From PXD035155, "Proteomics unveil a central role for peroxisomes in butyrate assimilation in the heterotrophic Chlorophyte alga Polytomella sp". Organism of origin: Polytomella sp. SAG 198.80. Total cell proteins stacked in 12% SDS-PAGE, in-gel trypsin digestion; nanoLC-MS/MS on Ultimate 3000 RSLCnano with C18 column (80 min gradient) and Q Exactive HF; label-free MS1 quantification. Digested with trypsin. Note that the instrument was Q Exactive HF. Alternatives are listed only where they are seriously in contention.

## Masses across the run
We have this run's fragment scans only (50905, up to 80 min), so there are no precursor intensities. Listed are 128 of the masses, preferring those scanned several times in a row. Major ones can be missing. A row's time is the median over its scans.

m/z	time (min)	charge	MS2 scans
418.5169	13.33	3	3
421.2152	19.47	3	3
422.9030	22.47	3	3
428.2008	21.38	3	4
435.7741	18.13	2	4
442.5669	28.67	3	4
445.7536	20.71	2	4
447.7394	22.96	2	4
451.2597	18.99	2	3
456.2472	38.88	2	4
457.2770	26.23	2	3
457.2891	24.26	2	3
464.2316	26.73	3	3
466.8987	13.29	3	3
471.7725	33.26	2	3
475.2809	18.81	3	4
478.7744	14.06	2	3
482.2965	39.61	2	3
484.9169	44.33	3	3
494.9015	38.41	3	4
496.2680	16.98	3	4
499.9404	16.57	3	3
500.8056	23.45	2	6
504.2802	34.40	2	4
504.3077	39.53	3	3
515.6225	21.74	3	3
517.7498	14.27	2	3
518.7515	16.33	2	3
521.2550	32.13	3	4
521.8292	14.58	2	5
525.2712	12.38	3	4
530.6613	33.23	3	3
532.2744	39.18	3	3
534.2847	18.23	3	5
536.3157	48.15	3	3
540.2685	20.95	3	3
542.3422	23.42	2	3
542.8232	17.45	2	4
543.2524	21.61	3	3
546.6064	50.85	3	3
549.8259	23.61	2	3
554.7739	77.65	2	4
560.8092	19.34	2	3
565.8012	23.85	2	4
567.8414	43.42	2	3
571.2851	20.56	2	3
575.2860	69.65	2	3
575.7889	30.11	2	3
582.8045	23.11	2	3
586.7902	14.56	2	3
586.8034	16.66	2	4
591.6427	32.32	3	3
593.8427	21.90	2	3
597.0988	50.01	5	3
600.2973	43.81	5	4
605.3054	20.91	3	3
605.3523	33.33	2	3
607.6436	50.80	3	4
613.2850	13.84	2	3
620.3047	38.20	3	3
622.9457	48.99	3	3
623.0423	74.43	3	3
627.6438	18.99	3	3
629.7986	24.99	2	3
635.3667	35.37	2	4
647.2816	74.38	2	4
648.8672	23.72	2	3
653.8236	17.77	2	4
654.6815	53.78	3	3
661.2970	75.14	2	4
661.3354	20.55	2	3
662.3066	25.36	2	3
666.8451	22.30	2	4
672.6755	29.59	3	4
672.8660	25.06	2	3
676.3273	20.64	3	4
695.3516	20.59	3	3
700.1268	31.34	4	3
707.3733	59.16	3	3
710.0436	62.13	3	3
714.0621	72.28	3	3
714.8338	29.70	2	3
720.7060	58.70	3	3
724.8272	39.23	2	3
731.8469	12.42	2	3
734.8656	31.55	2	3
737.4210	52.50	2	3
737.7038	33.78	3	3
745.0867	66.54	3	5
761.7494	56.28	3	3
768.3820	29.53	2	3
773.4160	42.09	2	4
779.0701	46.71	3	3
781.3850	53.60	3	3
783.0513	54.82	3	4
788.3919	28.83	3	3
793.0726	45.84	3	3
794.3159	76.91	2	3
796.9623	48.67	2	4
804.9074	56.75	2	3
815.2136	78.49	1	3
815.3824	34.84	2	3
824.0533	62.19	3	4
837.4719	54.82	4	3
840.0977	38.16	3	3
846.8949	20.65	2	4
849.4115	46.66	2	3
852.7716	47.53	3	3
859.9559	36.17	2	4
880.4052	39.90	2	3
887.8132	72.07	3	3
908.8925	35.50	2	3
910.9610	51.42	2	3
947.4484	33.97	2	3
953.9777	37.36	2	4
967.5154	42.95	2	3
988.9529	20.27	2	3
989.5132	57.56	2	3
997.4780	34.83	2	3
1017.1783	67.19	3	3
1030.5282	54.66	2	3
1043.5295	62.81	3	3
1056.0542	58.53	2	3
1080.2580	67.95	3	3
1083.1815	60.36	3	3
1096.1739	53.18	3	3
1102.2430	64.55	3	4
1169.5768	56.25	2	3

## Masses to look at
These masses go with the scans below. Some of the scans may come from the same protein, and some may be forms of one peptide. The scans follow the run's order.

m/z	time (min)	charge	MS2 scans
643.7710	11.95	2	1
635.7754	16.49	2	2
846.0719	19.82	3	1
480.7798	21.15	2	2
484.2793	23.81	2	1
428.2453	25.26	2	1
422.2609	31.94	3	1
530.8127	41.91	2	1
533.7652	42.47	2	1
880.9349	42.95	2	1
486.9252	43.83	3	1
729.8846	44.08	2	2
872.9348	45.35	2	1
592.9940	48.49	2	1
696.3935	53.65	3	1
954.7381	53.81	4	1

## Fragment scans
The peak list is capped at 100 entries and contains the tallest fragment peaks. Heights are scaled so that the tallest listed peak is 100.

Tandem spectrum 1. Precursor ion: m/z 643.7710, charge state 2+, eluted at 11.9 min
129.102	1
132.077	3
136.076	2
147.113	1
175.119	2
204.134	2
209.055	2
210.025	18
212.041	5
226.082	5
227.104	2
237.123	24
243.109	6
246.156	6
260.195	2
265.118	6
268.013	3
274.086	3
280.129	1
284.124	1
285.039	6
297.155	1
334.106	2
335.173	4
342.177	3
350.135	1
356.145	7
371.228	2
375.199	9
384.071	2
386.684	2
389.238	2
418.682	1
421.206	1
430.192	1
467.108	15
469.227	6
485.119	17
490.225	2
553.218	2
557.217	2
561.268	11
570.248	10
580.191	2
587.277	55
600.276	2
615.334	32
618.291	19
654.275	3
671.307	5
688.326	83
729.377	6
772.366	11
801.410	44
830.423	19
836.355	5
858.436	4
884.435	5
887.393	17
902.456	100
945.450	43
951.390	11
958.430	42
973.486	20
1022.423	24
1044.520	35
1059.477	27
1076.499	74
Proposed sequence: TYADM(+15.99)AGPEMGK
Estimated probability: 90%
From: Mitochondrial phosphate carrier protein (PPAR00522_LOCUS16904, A0A7S0V9K2, Polytomella parva)
Fragment assignments:
958.430,y10-CH4SO
237.123,a2
1022.423,y10
618.291,y6
887.393,y9-CH4SO
951.390,y9
772.366,y8-CH4SO
561.268,y5
265.118,b2
836.355,y8
335.173,y3
600.276,y6-H2O
204.134,y2
386.684,y8-CH4SO^2
136.076,immonium Y
129.102,y1-H2O
147.113,y1
418.682,y8^2

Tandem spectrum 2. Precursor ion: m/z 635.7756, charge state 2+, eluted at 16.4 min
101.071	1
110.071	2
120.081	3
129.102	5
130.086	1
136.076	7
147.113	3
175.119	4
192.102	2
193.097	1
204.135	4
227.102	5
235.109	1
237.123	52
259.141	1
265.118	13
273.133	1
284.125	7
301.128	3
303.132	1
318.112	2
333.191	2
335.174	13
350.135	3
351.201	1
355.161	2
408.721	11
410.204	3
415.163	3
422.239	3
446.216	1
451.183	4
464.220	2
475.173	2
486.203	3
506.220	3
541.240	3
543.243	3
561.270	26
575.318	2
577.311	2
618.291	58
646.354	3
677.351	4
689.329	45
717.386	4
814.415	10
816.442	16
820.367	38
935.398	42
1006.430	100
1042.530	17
Compared with scan 1, this peptide measures about 15.99 Da lighter. Recurring here: that scan's b2, y1, y2, y3, y5 and y6. Shifted by that mass: that scan's y8 to 820.367, y9 to 935.398, y10 to 1006.430.
Proposed sequence: TYADMAGPEMGK
Estimated probability: 99%
From: Mitochondrial phosphate carrier protein (PPAR00522_LOCUS16904, A0A7S0V9K2, Polytomella parva)
Fragment assignments:
1006.430,y10
618.291,y6
237.123,a2
689.329,y7
935.398,y9
820.367,y8
561.270,y5
265.118,b2
335.174,y3
136.076,immonium Y
284.125,internal GPE
227.102,internal PE
129.102,y1-H2O
451.183,b4
204.135,y2
415.163,internal GPEM
350.135,internal YAD
147.113,y1
355.161,internal AGPE
318.112,internal ADM
464.220,y4
235.109,internal YA
130.086,y1-NH3

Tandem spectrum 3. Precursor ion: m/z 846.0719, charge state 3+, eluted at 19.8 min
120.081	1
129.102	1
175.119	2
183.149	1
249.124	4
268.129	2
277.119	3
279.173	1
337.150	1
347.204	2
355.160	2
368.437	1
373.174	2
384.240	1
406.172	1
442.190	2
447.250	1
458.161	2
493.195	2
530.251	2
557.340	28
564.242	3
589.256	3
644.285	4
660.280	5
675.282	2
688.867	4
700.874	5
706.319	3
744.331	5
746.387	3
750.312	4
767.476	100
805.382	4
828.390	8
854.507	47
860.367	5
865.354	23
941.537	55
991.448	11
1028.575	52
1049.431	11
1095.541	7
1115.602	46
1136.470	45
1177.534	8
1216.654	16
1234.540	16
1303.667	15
Proposed sequence: FESEKEDPSSPSTSSSSPLPLTAR
Estimated probability: 99%
From: Uncharacterized protein (PPAR00522_LOCUS7560, A0A7S0UX95, Polytomella parva)
Fragment assignments:
767.476,y7
941.537,y9
1028.575,y10
854.507,y8
1115.602,y11
1136.470,b10
557.340,y5
865.354,b7
1216.654,y12
1303.667,y13
1049.431,b9
700.874,y14^2
249.124,a2
277.119,b2
373.174,internal KED
493.195,b4
355.160,internal KED-H2O
347.204,y3
175.119,y1
279.173,y5^2
120.081,immonium F
384.240,y7^2

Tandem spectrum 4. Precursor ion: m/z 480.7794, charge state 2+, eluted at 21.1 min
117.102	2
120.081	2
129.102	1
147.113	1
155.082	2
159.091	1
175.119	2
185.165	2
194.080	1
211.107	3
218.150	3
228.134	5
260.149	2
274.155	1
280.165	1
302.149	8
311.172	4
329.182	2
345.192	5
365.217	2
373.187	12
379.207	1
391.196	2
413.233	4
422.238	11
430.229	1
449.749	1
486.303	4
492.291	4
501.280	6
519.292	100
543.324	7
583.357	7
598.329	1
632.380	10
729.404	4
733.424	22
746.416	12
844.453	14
Proposed sequence: VQTIPGFAK
Estimated probability: 99%
From: Mitochondrial phosphate carrier protein (PPAR00522_LOCUS16904, A0A7S0V9K2, Polytomella parva)
Fragment assignments:
519.292,y5
733.424,y7
844.453,y8-NH3
373.187,internal PGFA
422.238,y4
632.380,y6
302.149,internal PGF
228.134,b2
311.172,b3-H2O
211.107,b2-NH3
218.150,y2
365.217,y3
329.182,b3
260.149,y5^2
155.082,internal PG
120.081,immonium F
129.102,y1-H2O
147.113,y1

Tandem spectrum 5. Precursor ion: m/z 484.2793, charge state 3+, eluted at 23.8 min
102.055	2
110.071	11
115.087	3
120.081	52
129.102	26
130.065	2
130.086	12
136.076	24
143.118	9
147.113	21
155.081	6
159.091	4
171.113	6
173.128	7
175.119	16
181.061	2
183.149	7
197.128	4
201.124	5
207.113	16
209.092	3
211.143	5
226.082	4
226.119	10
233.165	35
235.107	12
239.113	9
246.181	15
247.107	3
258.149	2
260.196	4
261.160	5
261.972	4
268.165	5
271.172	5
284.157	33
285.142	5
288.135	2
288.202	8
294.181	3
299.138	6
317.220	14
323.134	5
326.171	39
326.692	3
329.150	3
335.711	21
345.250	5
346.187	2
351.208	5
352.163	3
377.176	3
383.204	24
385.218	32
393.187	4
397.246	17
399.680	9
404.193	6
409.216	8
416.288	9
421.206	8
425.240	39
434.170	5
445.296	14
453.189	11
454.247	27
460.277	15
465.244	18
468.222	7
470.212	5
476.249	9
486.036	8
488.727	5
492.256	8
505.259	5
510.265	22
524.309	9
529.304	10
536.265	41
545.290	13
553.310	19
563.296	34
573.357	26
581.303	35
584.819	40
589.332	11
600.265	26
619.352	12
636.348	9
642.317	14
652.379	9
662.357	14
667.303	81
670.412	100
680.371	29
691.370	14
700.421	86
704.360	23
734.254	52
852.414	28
Proposed sequence: GLTHTAVTPLDVVK
Estimated probability: 99%
From: Mitochondrial phosphate carrier protein (PPAR00522_LOCUS16904, A0A7S0V9K2, Polytomella parva)
Fragment assignments:
670.412,y6
326.171,internal PLD
425.240,internal PLDV
581.303,b6
563.296,b6-H2O
680.371,b7
129.102,y1-H2O
573.357,y5
510.265,b5
335.711,y6^2
147.113,y1
553.310,a6
246.181,y2
460.277,y4
662.357,b7-H2O
130.086,y1-NH3
110.071,immonium H
524.309,internal PLDVV
652.379,a7
143.118,a2
492.256,b5-H2O
409.216,b4
173.128,y3^2
171.113,b2
345.250,y3

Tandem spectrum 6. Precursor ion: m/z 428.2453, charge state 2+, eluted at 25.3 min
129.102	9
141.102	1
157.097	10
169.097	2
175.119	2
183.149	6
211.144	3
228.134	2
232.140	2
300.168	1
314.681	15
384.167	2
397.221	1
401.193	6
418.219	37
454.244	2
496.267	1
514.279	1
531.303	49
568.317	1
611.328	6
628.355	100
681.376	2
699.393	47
Proposed sequence: GVAPLWGR
Estimated probability: 99%
From: Mitochondrial phosphate carrier protein (PPAR00522_LOCUS16904, A0A7S0V9K2, Polytomella parva)
Fragment assignments:
628.355,y5
531.303,y4
699.393,y6
418.219,y3
314.681,y5^2
157.097,b2
129.102,a2
611.328,y5-NH3
183.149,internal PL-CO
401.193,y3-NH3
211.144,internal PL
232.140,y2
175.119,y1
681.376,b7
228.134,b3
454.244,internal PLWG
169.097,internal AP
397.221,internal PLW
514.279,y4-NH3
141.102,internal AP-CO
300.168,internal LW

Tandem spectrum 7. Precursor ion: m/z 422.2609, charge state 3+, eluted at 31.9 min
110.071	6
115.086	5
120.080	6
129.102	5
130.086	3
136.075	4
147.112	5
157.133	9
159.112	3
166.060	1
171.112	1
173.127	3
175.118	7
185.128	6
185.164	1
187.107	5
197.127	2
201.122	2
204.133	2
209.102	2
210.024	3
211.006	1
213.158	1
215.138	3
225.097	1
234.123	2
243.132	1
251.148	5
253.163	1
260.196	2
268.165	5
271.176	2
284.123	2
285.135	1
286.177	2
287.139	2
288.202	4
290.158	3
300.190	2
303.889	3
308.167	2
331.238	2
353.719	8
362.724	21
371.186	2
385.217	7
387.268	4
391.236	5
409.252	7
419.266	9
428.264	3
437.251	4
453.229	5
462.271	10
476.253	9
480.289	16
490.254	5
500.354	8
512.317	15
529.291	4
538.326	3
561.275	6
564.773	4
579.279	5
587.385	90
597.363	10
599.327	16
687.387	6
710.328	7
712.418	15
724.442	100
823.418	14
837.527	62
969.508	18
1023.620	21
Proposed sequence: AAVSVLHSLVLR
Estimated probability: 99%
From: Uncharacterized protein (PPAR00522_LOCUS7560, A0A7S0UX95, Polytomella parva)
Fragment assignments:
724.442,y6
587.385,y5
837.527,y7
362.724,y6^2
1023.620,y9
480.289,b10-H2O^2
512.317,y9^2
597.363,y11^2
419.266,y7^2
500.354,y4
353.719,y6-H2O^2
175.118,y1
110.071,immonium H
268.165,internal VSV-H2O
251.148,internal LH
187.107,internal VS
115.086,a2
387.268,y3
437.251,internal SVLH
288.202,y2
159.112,internal VS-CO
173.127,internal SL-CO
201.122,internal SL
300.190,internal SVL
271.176,y2-NH3
286.177,internal VSV
185.164,internal VL-CO
171.112,internal AV
225.097,internal HS
213.158,internal VL
Probable co-eluting peptide: LALEQLHAMIK (3+, m/z 422.91): y1 147.112, b2 185.128, y2 260.196, y3 391.236, y4 462.271, y5 599.327, y6 712.418, y8 969.508

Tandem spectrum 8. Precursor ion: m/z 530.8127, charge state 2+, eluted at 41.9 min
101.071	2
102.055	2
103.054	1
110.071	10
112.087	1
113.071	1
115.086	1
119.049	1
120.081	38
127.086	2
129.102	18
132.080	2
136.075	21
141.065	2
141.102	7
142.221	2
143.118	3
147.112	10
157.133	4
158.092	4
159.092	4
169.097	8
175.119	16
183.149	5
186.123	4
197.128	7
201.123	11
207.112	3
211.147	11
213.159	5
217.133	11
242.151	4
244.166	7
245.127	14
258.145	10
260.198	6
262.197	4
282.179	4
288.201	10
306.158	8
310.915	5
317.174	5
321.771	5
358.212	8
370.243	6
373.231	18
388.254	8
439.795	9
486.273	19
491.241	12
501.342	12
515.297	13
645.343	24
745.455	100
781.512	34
Proposed sequence: FPAPFIQIK
Estimated probability: 99%
From: Clathrin/coatomer adaptor adaptin-like N-terminal domain-containing protein (PPAR00522_LOCUS12226, A0A7S0YEW2, Polytomella parva)
Fragment assignments:
745.455,y6
120.081,immonium F
486.273,internal PFIQ
373.231,y6^2
129.102,y1-H2O
245.127,b2
501.342,y4
217.133,a2
147.112,y1
358.212,internal PFI
388.254,y3
370.243,y3-H2O
260.198,y2
101.071,immonium Q

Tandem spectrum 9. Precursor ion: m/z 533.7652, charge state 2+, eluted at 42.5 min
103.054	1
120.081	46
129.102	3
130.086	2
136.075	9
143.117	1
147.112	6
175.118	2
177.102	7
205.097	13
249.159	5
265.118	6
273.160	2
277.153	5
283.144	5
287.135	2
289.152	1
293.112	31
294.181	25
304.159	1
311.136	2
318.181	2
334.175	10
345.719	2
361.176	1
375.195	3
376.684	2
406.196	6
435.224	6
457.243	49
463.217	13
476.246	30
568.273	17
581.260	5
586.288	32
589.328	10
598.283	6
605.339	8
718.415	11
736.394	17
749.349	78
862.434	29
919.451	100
Proposed sequence: FGLYEYFK
Estimated probability: 99%
From: Mitochondrial phosphate carrier protein (PPAR00522_LOCUS16904, A0A7S0V9K2, Polytomella parva)
Fragment assignments:
919.451,y7
749.349,y5
457.243,y3
120.081,immonium F
586.288,y4
293.112,internal YE
862.434,y6
294.181,y2
568.273,y4-H2O
463.217,internal GLYE
205.097,b2
334.175,internal GLY
136.075,immonium Y
177.102,a2
406.196,internal LYE
265.118,internal YE-CO
147.112,y1
283.144,internal YF-CO
277.153,y2-NH3
129.102,y1-H2O
130.086,y1-NH3
311.136,internal YF
318.181,b3

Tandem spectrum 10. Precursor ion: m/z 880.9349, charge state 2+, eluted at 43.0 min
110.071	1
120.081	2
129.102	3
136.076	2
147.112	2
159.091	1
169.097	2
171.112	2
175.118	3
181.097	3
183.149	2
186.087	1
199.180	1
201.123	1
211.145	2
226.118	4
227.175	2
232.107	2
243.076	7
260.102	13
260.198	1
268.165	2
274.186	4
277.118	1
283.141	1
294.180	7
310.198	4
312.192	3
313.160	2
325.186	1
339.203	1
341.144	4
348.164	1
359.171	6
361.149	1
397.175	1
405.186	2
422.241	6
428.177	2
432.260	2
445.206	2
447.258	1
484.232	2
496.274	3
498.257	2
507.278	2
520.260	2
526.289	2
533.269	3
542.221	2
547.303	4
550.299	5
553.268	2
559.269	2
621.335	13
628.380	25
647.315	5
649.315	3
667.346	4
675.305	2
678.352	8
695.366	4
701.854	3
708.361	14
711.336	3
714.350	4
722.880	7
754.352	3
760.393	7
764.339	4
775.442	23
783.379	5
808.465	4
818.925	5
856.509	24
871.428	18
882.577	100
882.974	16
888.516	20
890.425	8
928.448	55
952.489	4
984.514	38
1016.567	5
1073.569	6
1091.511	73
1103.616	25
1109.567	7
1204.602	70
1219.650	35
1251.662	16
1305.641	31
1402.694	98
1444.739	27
Proposed sequence: GW(+15.99)VPTLYGYSAQGAFK
Estimated probability: 75%
Close rivals: anything else, 25%
From: Mitochondrial phosphate carrier protein (PPAR00522_LOCUS16904, A0A7S0V9K2, Polytomella parva), if the peptide is right
Fragment assignments:
1402.694,y13
1091.511,y10
1204.602,y11
928.448,y9
1305.641,y12
871.428,y8
708.361,y7
260.102,b2
621.335,y6
294.180,y2
422.241,y4
359.171,b3
550.299,y5
533.269,y5-NH3
312.192,internal PTL
701.854,y13^2
129.102,y1-H2O
232.107,a2
147.112,y1
120.081,immonium F
136.076,immonium Y
159.091,immonium W
186.087,internal QG

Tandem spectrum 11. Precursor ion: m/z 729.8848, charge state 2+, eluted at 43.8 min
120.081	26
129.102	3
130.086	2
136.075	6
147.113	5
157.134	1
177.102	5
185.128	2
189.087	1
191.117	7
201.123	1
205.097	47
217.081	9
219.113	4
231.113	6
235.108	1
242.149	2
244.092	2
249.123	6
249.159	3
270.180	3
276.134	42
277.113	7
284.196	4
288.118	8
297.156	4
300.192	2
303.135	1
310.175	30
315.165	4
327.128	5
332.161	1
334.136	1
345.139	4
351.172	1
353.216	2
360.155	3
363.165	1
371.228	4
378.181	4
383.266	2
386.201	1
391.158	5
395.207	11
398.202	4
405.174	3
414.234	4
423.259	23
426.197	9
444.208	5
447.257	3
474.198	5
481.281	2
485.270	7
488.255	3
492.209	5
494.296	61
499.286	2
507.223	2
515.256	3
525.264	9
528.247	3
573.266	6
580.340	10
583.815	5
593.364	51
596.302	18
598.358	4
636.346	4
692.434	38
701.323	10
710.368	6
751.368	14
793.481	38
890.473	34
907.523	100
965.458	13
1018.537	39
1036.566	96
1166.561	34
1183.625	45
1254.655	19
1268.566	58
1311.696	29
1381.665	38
Proposed sequence: FGAFENTVVALYK
Estimated probability: 99%
From: Mitochondrial phosphate carrier protein (PPAR00522_LOCUS16904, A0A7S0V9K2, Polytomella parva)
Fragment assignments:
907.523,y8
1036.566,y9
494.296,y4
593.364,y5
205.097,b2
1183.625,y10
276.134,b3
692.434,y6
793.481,y7
310.175,y2
1311.696,y12
120.081,immonium F
423.259,y3
191.117,internal AF-CO
136.075,immonium Y
177.102,a2
147.113,y1
492.209,internal FENT
391.158,internal FEN
444.208,internal ENTV
327.128,internal ENT-H2O
284.196,internal VAL
371.228,internal TVVA
345.139,internal ENT
297.156,internal NTV-H2O
219.113,internal AF
315.165,internal NTV
414.234,internal NTVV
129.102,y1-H2O
447.257,internal VALY
270.180,internal VVA
405.174,internal GAFE
383.266,internal VVAL
130.086,y1-NH3
300.192,internal TVV
185.128,internal AL
244.092,internal EN
157.134,internal AL-CO
201.123,internal TV

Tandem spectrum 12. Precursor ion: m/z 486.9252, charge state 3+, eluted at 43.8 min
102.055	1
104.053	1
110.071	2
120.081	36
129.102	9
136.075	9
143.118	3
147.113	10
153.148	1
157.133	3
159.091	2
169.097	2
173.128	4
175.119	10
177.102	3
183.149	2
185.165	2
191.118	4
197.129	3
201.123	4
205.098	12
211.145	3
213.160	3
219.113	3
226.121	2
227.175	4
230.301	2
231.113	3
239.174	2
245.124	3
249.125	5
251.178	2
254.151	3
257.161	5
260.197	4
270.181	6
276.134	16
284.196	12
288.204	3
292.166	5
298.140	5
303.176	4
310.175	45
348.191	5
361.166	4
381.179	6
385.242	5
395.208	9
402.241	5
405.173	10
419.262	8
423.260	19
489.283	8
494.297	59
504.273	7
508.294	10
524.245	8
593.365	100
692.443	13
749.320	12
The same neutral mass as scan 11, at another charge and at about the same time. Recurring here: that scan's b2, b3, y1, y2, y3, y4 and y5.
Proposed sequence: FGAFENTVVALYK
Estimated probability: 99%
From: Mitochondrial phosphate carrier protein (PPAR00522_LOCUS16904, A0A7S0V9K2, Polytomella parva)
Fragment assignments:
593.365,y5
494.297,y4
310.175,y2
120.081,immonium F
423.260,y3
276.134,b3
205.098,b2
749.320,b7-H2O
284.196,internal VAL
405.173,internal GAFE
147.113,y1
136.075,immonium Y
129.102,y1-H2O
270.181,internal VVA
292.166,y2-H2O
348.191,internal ALY
201.123,internal TV
173.128,internal TV-CO
191.118,internal AF-CO
219.113,internal AF
177.102,a2
102.055,immonium E

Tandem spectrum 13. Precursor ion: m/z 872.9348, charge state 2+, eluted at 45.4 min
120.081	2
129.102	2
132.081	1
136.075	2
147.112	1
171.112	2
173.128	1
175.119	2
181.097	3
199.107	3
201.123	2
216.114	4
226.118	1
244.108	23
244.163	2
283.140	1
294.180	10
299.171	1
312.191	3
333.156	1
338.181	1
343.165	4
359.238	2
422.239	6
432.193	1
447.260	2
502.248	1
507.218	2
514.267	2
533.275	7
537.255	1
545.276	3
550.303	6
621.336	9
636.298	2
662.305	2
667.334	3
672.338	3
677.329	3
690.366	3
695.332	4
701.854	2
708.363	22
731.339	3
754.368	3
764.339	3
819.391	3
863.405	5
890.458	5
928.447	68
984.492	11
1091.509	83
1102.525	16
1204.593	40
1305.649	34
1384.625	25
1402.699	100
Proposed sequence: GWVPTLYGYSAQGAFK
Estimated probability: 99%
From: Mitochondrial phosphate carrier protein (PPAR00522_LOCUS16904, A0A7S0V9K2, Polytomella parva)
Fragment assignments:
1402.699,y13
1091.509,y10
928.447,y9
1204.593,y11
1305.649,y12
244.108,b2
708.363,y7
294.180,y2
621.336,y6
533.275,y5-NH3
422.239,y4
550.303,y5
216.114,a2
199.107,internal PT
181.097,internal PT-H2O
312.191,internal PTL
690.366,y7-H2O
136.075,immonium Y
701.854,y13^2
129.102,y1-H2O
171.112,internal PT-CO
120.081,immonium F
537.255,y10-H2O^2
147.112,y1

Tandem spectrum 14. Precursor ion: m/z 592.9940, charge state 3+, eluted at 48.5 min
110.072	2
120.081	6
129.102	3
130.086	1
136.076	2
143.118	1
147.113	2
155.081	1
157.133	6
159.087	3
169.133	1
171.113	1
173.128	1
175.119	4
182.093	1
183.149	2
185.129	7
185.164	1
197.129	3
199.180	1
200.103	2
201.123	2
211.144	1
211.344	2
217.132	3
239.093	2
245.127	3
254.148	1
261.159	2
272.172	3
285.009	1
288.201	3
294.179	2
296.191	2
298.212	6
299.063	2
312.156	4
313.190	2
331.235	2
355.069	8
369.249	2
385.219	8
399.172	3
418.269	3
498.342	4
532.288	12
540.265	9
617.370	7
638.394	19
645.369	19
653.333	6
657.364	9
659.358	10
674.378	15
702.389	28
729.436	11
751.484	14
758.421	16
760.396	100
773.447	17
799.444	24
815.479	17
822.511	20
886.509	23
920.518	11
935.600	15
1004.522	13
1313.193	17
Proposed sequence: RLDFLDPFVQQSLAK
Estimated probability: 99%
From: Clathrin/coatomer adaptor adaptin-like N-terminal domain-containing protein (PPAR00522_LOCUS12226, A0A7S0YEW2, Polytomella parva)
Fragment assignments:
760.396,b6
645.369,b5
773.447,y7
674.378,y6
1004.522,b8
532.288,b4
920.518,y8
657.364,y6-NH3
385.219,b3
120.081,immonium F
129.102,y1-H2O
418.269,y4
201.123,y2-NH3
147.113,y1
331.235,y3
130.086,y1-NH3

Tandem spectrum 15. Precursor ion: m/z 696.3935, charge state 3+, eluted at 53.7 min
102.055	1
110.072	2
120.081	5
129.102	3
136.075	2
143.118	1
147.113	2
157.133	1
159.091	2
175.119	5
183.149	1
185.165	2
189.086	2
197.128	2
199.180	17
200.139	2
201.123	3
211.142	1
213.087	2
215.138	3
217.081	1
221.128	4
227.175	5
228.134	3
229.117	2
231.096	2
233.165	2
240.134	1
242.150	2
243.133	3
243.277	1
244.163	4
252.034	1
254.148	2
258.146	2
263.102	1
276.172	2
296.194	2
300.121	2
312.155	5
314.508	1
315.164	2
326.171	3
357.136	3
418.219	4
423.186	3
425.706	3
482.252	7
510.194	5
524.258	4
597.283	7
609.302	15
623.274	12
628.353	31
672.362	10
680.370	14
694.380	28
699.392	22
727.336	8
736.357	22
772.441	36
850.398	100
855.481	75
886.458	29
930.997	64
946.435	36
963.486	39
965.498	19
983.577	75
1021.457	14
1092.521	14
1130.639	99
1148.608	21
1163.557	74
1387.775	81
Relative to scan 6, this peptide measures about 1231.68 Da heavier. Recurring here: scan 6's y1, y3, y5 and y6.
Proposed sequence: IISTEGVSGLFKGVAPLWGR
Estimated probability: 99%
From: Mitochondrial phosphate carrier protein (PPAR00522_LOCUS16904, A0A7S0V9K2, Polytomella parva)
Fragment assignments:
1130.639,y10
1387.775,y13
855.481,y8
983.577,y9
930.997,y18^2
772.441,y15^2
628.353,y5
699.392,y6
199.180,a2
120.081,immonium F
175.119,y1
227.175,b2
418.219,y3
228.134,internal GVA
201.123,internal IS
258.146,internal SGL
159.091,immonium W
213.087,internal TE-H2O
296.194,b3-H2O
189.086,internal ST
231.096,internal TE
276.172,internal FK
102.055,immonium E
183.149,internal PL-CO
240.134,internal SGL-H2O
211.142,internal PL

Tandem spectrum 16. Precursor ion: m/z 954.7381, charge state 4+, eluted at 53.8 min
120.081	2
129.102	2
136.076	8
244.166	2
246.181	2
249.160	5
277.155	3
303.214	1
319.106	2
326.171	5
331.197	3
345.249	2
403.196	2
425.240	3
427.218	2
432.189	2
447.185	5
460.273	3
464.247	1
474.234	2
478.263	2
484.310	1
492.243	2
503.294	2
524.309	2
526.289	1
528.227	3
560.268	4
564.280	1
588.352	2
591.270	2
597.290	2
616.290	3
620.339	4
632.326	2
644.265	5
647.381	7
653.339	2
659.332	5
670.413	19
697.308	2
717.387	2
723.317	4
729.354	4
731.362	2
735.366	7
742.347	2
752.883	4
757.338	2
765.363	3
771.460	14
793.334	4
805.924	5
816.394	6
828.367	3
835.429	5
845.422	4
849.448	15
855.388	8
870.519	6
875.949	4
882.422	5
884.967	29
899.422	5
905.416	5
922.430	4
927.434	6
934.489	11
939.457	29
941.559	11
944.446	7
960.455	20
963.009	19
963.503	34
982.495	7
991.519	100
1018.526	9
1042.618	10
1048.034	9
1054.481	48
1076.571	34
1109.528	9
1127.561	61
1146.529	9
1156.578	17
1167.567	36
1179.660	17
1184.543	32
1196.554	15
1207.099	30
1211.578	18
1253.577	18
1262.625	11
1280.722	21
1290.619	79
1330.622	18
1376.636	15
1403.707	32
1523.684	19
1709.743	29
Compared with scan 5, this peptide measures about 2365.11 Da heavier. Recurring here: that scan's y2, y3, y4 and y6.
Proposed sequence: KIELYSTEYYITC(+57.02)GLGGVASC(+57.02)GLTHTAVTPLDVVK
Estimated probability: 99%
From: Mitochondrial phosphate carrier protein (PPAR00522_LOCUS16904, A0A7S0V9K2, Polytomella parva)
Fragment assignments:
991.519,y20^2
1290.619,b10
1127.561,b9
1076.571,y22^2
963.503,y19^2 iso1
1403.707,b11
1207.099,y24^2
884.967,y17^2
1280.722,y12
963.009,y19^2
670.413,y6
1179.660,y11
1156.578,y23^2
849.448,y16^2
771.460,y7
1262.625,a10
934.489,y18^2
941.559,y9
1042.618,y10
136.076,immonium Y
647.381,b5
870.519,y8
326.171,internal PLD
805.924,y15^2
875.949,y17-H2O^2
752.883,b12^2
460.273,y4
425.240,internal PLDV
432.189,internal ITC(+57.02)G
345.249,y3
474.234,b8-NH3^2
319.106,internal TC(+57.02)G
427.218,internal TPLD
246.181,y2
717.387,b6-NH3
524.309,internal PLDVV
129.102,y1-H2O
564.280,b9^2
484.310,b4
Probable co-eluting peptide: YLSENADKGAFFGGAYLDGFDAAFSPK (3+, m/z 953.45): y2 244.166, b2 277.155, y3 331.197, y4 478.263, y6 620.339, y7 735.366, b7 793.334, y9 939.457, y10 1054.481, y11 1167.567, b11 1196.554, y12 1330.622

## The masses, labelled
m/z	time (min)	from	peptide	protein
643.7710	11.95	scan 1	TYADM(+15.99)AGPEMGK	Mitochondrial phosphate carrier protein (A0A7S0V9K2)
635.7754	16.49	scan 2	TYADMAGPEMGK	Mitochondrial phosphate carrier protein (A0A7S0V9K2)
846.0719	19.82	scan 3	FESEKEDPSSPSTSSSSPLPLTAR	Uncharacterized protein (A0A7S0UX95)
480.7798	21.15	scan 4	VQTIPGFAK	Mitochondrial phosphate carrier protein (A0A7S0V9K2)
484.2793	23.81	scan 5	GLTHTAVTPLDVVK	Mitochondrial phosphate carrier protein (A0A7S0V9K2)
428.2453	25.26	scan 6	GVAPLWGR	Mitochondrial phosphate carrier protein (A0A7S0V9K2)
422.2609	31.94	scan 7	AAVSVLHSLVLR	Uncharacterized protein (A0A7S0UX95)
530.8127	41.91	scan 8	FPAPFIQIK	Clathrin/coatomer adaptor adaptin-like N-terminal domain-containing protein (A0A7S0YEW2)
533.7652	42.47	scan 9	FGLYEYFK	Mitochondrial phosphate carrier protein (A0A7S0V9K2)
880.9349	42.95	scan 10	GW(+15.99)VPTLYGYSAQGAFK (uncertain)	Mitochondrial phosphate carrier protein (A0A7S0V9K2), if the peptide is right
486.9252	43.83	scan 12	FGAFENTVVALYK	Mitochondrial phosphate carrier protein (A0A7S0V9K2)
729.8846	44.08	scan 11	FGAFENTVVALYK	Mitochondrial phosphate carrier protein (A0A7S0V9K2)
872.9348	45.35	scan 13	GWVPTLYGYSAQGAFK	Mitochondrial phosphate carrier protein (A0A7S0V9K2)
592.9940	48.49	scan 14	RLDFLDPFVQQSLAK	Clathrin/coatomer adaptor adaptin-like N-terminal domain-containing protein (A0A7S0YEW2)
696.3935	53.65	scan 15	IISTEGVSGLFKGVAPLWGR	Mitochondrial phosphate carrier protein (A0A7S0V9K2)
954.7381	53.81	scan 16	KIELYSTEYYITC(+57.02)GLGGVASC(+57.02)GLTHTAVTPLDVVK	Mitochondrial phosphate carrier protein (A0A7S0V9K2)

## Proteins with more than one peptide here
- Scans 1, 2, 4, 5, 6, 9, 11, 12, 13, 15 and 16: 9 peptides of Mitochondrial phosphate carrier protein (PPAR00522_LOCUS16904, A0A7S0V9K2, Polytomella parva). These scans cover residues 42-76, 108-131, 133-144, 176-184, 193-212 and 221-233 of its 340 residues. Scan 10 may belong here too.
- Scans 3 and 7: 2 peptides of Uncharacterized protein (PPAR00522_LOCUS7560, A0A7S0UX95, Polytomella parva). These scans cover residues 90-113 and 161-172 of its 524 residues.
- Scans 8 and 14: 2 peptides of Clathrin/coatomer adaptor adaptin-like N-terminal domain-containing protein (PPAR00522_LOCUS12226, A0A7S0YEW2, Polytomella parva). These scans cover residues 266-274 and 708-722 of its 819 residues.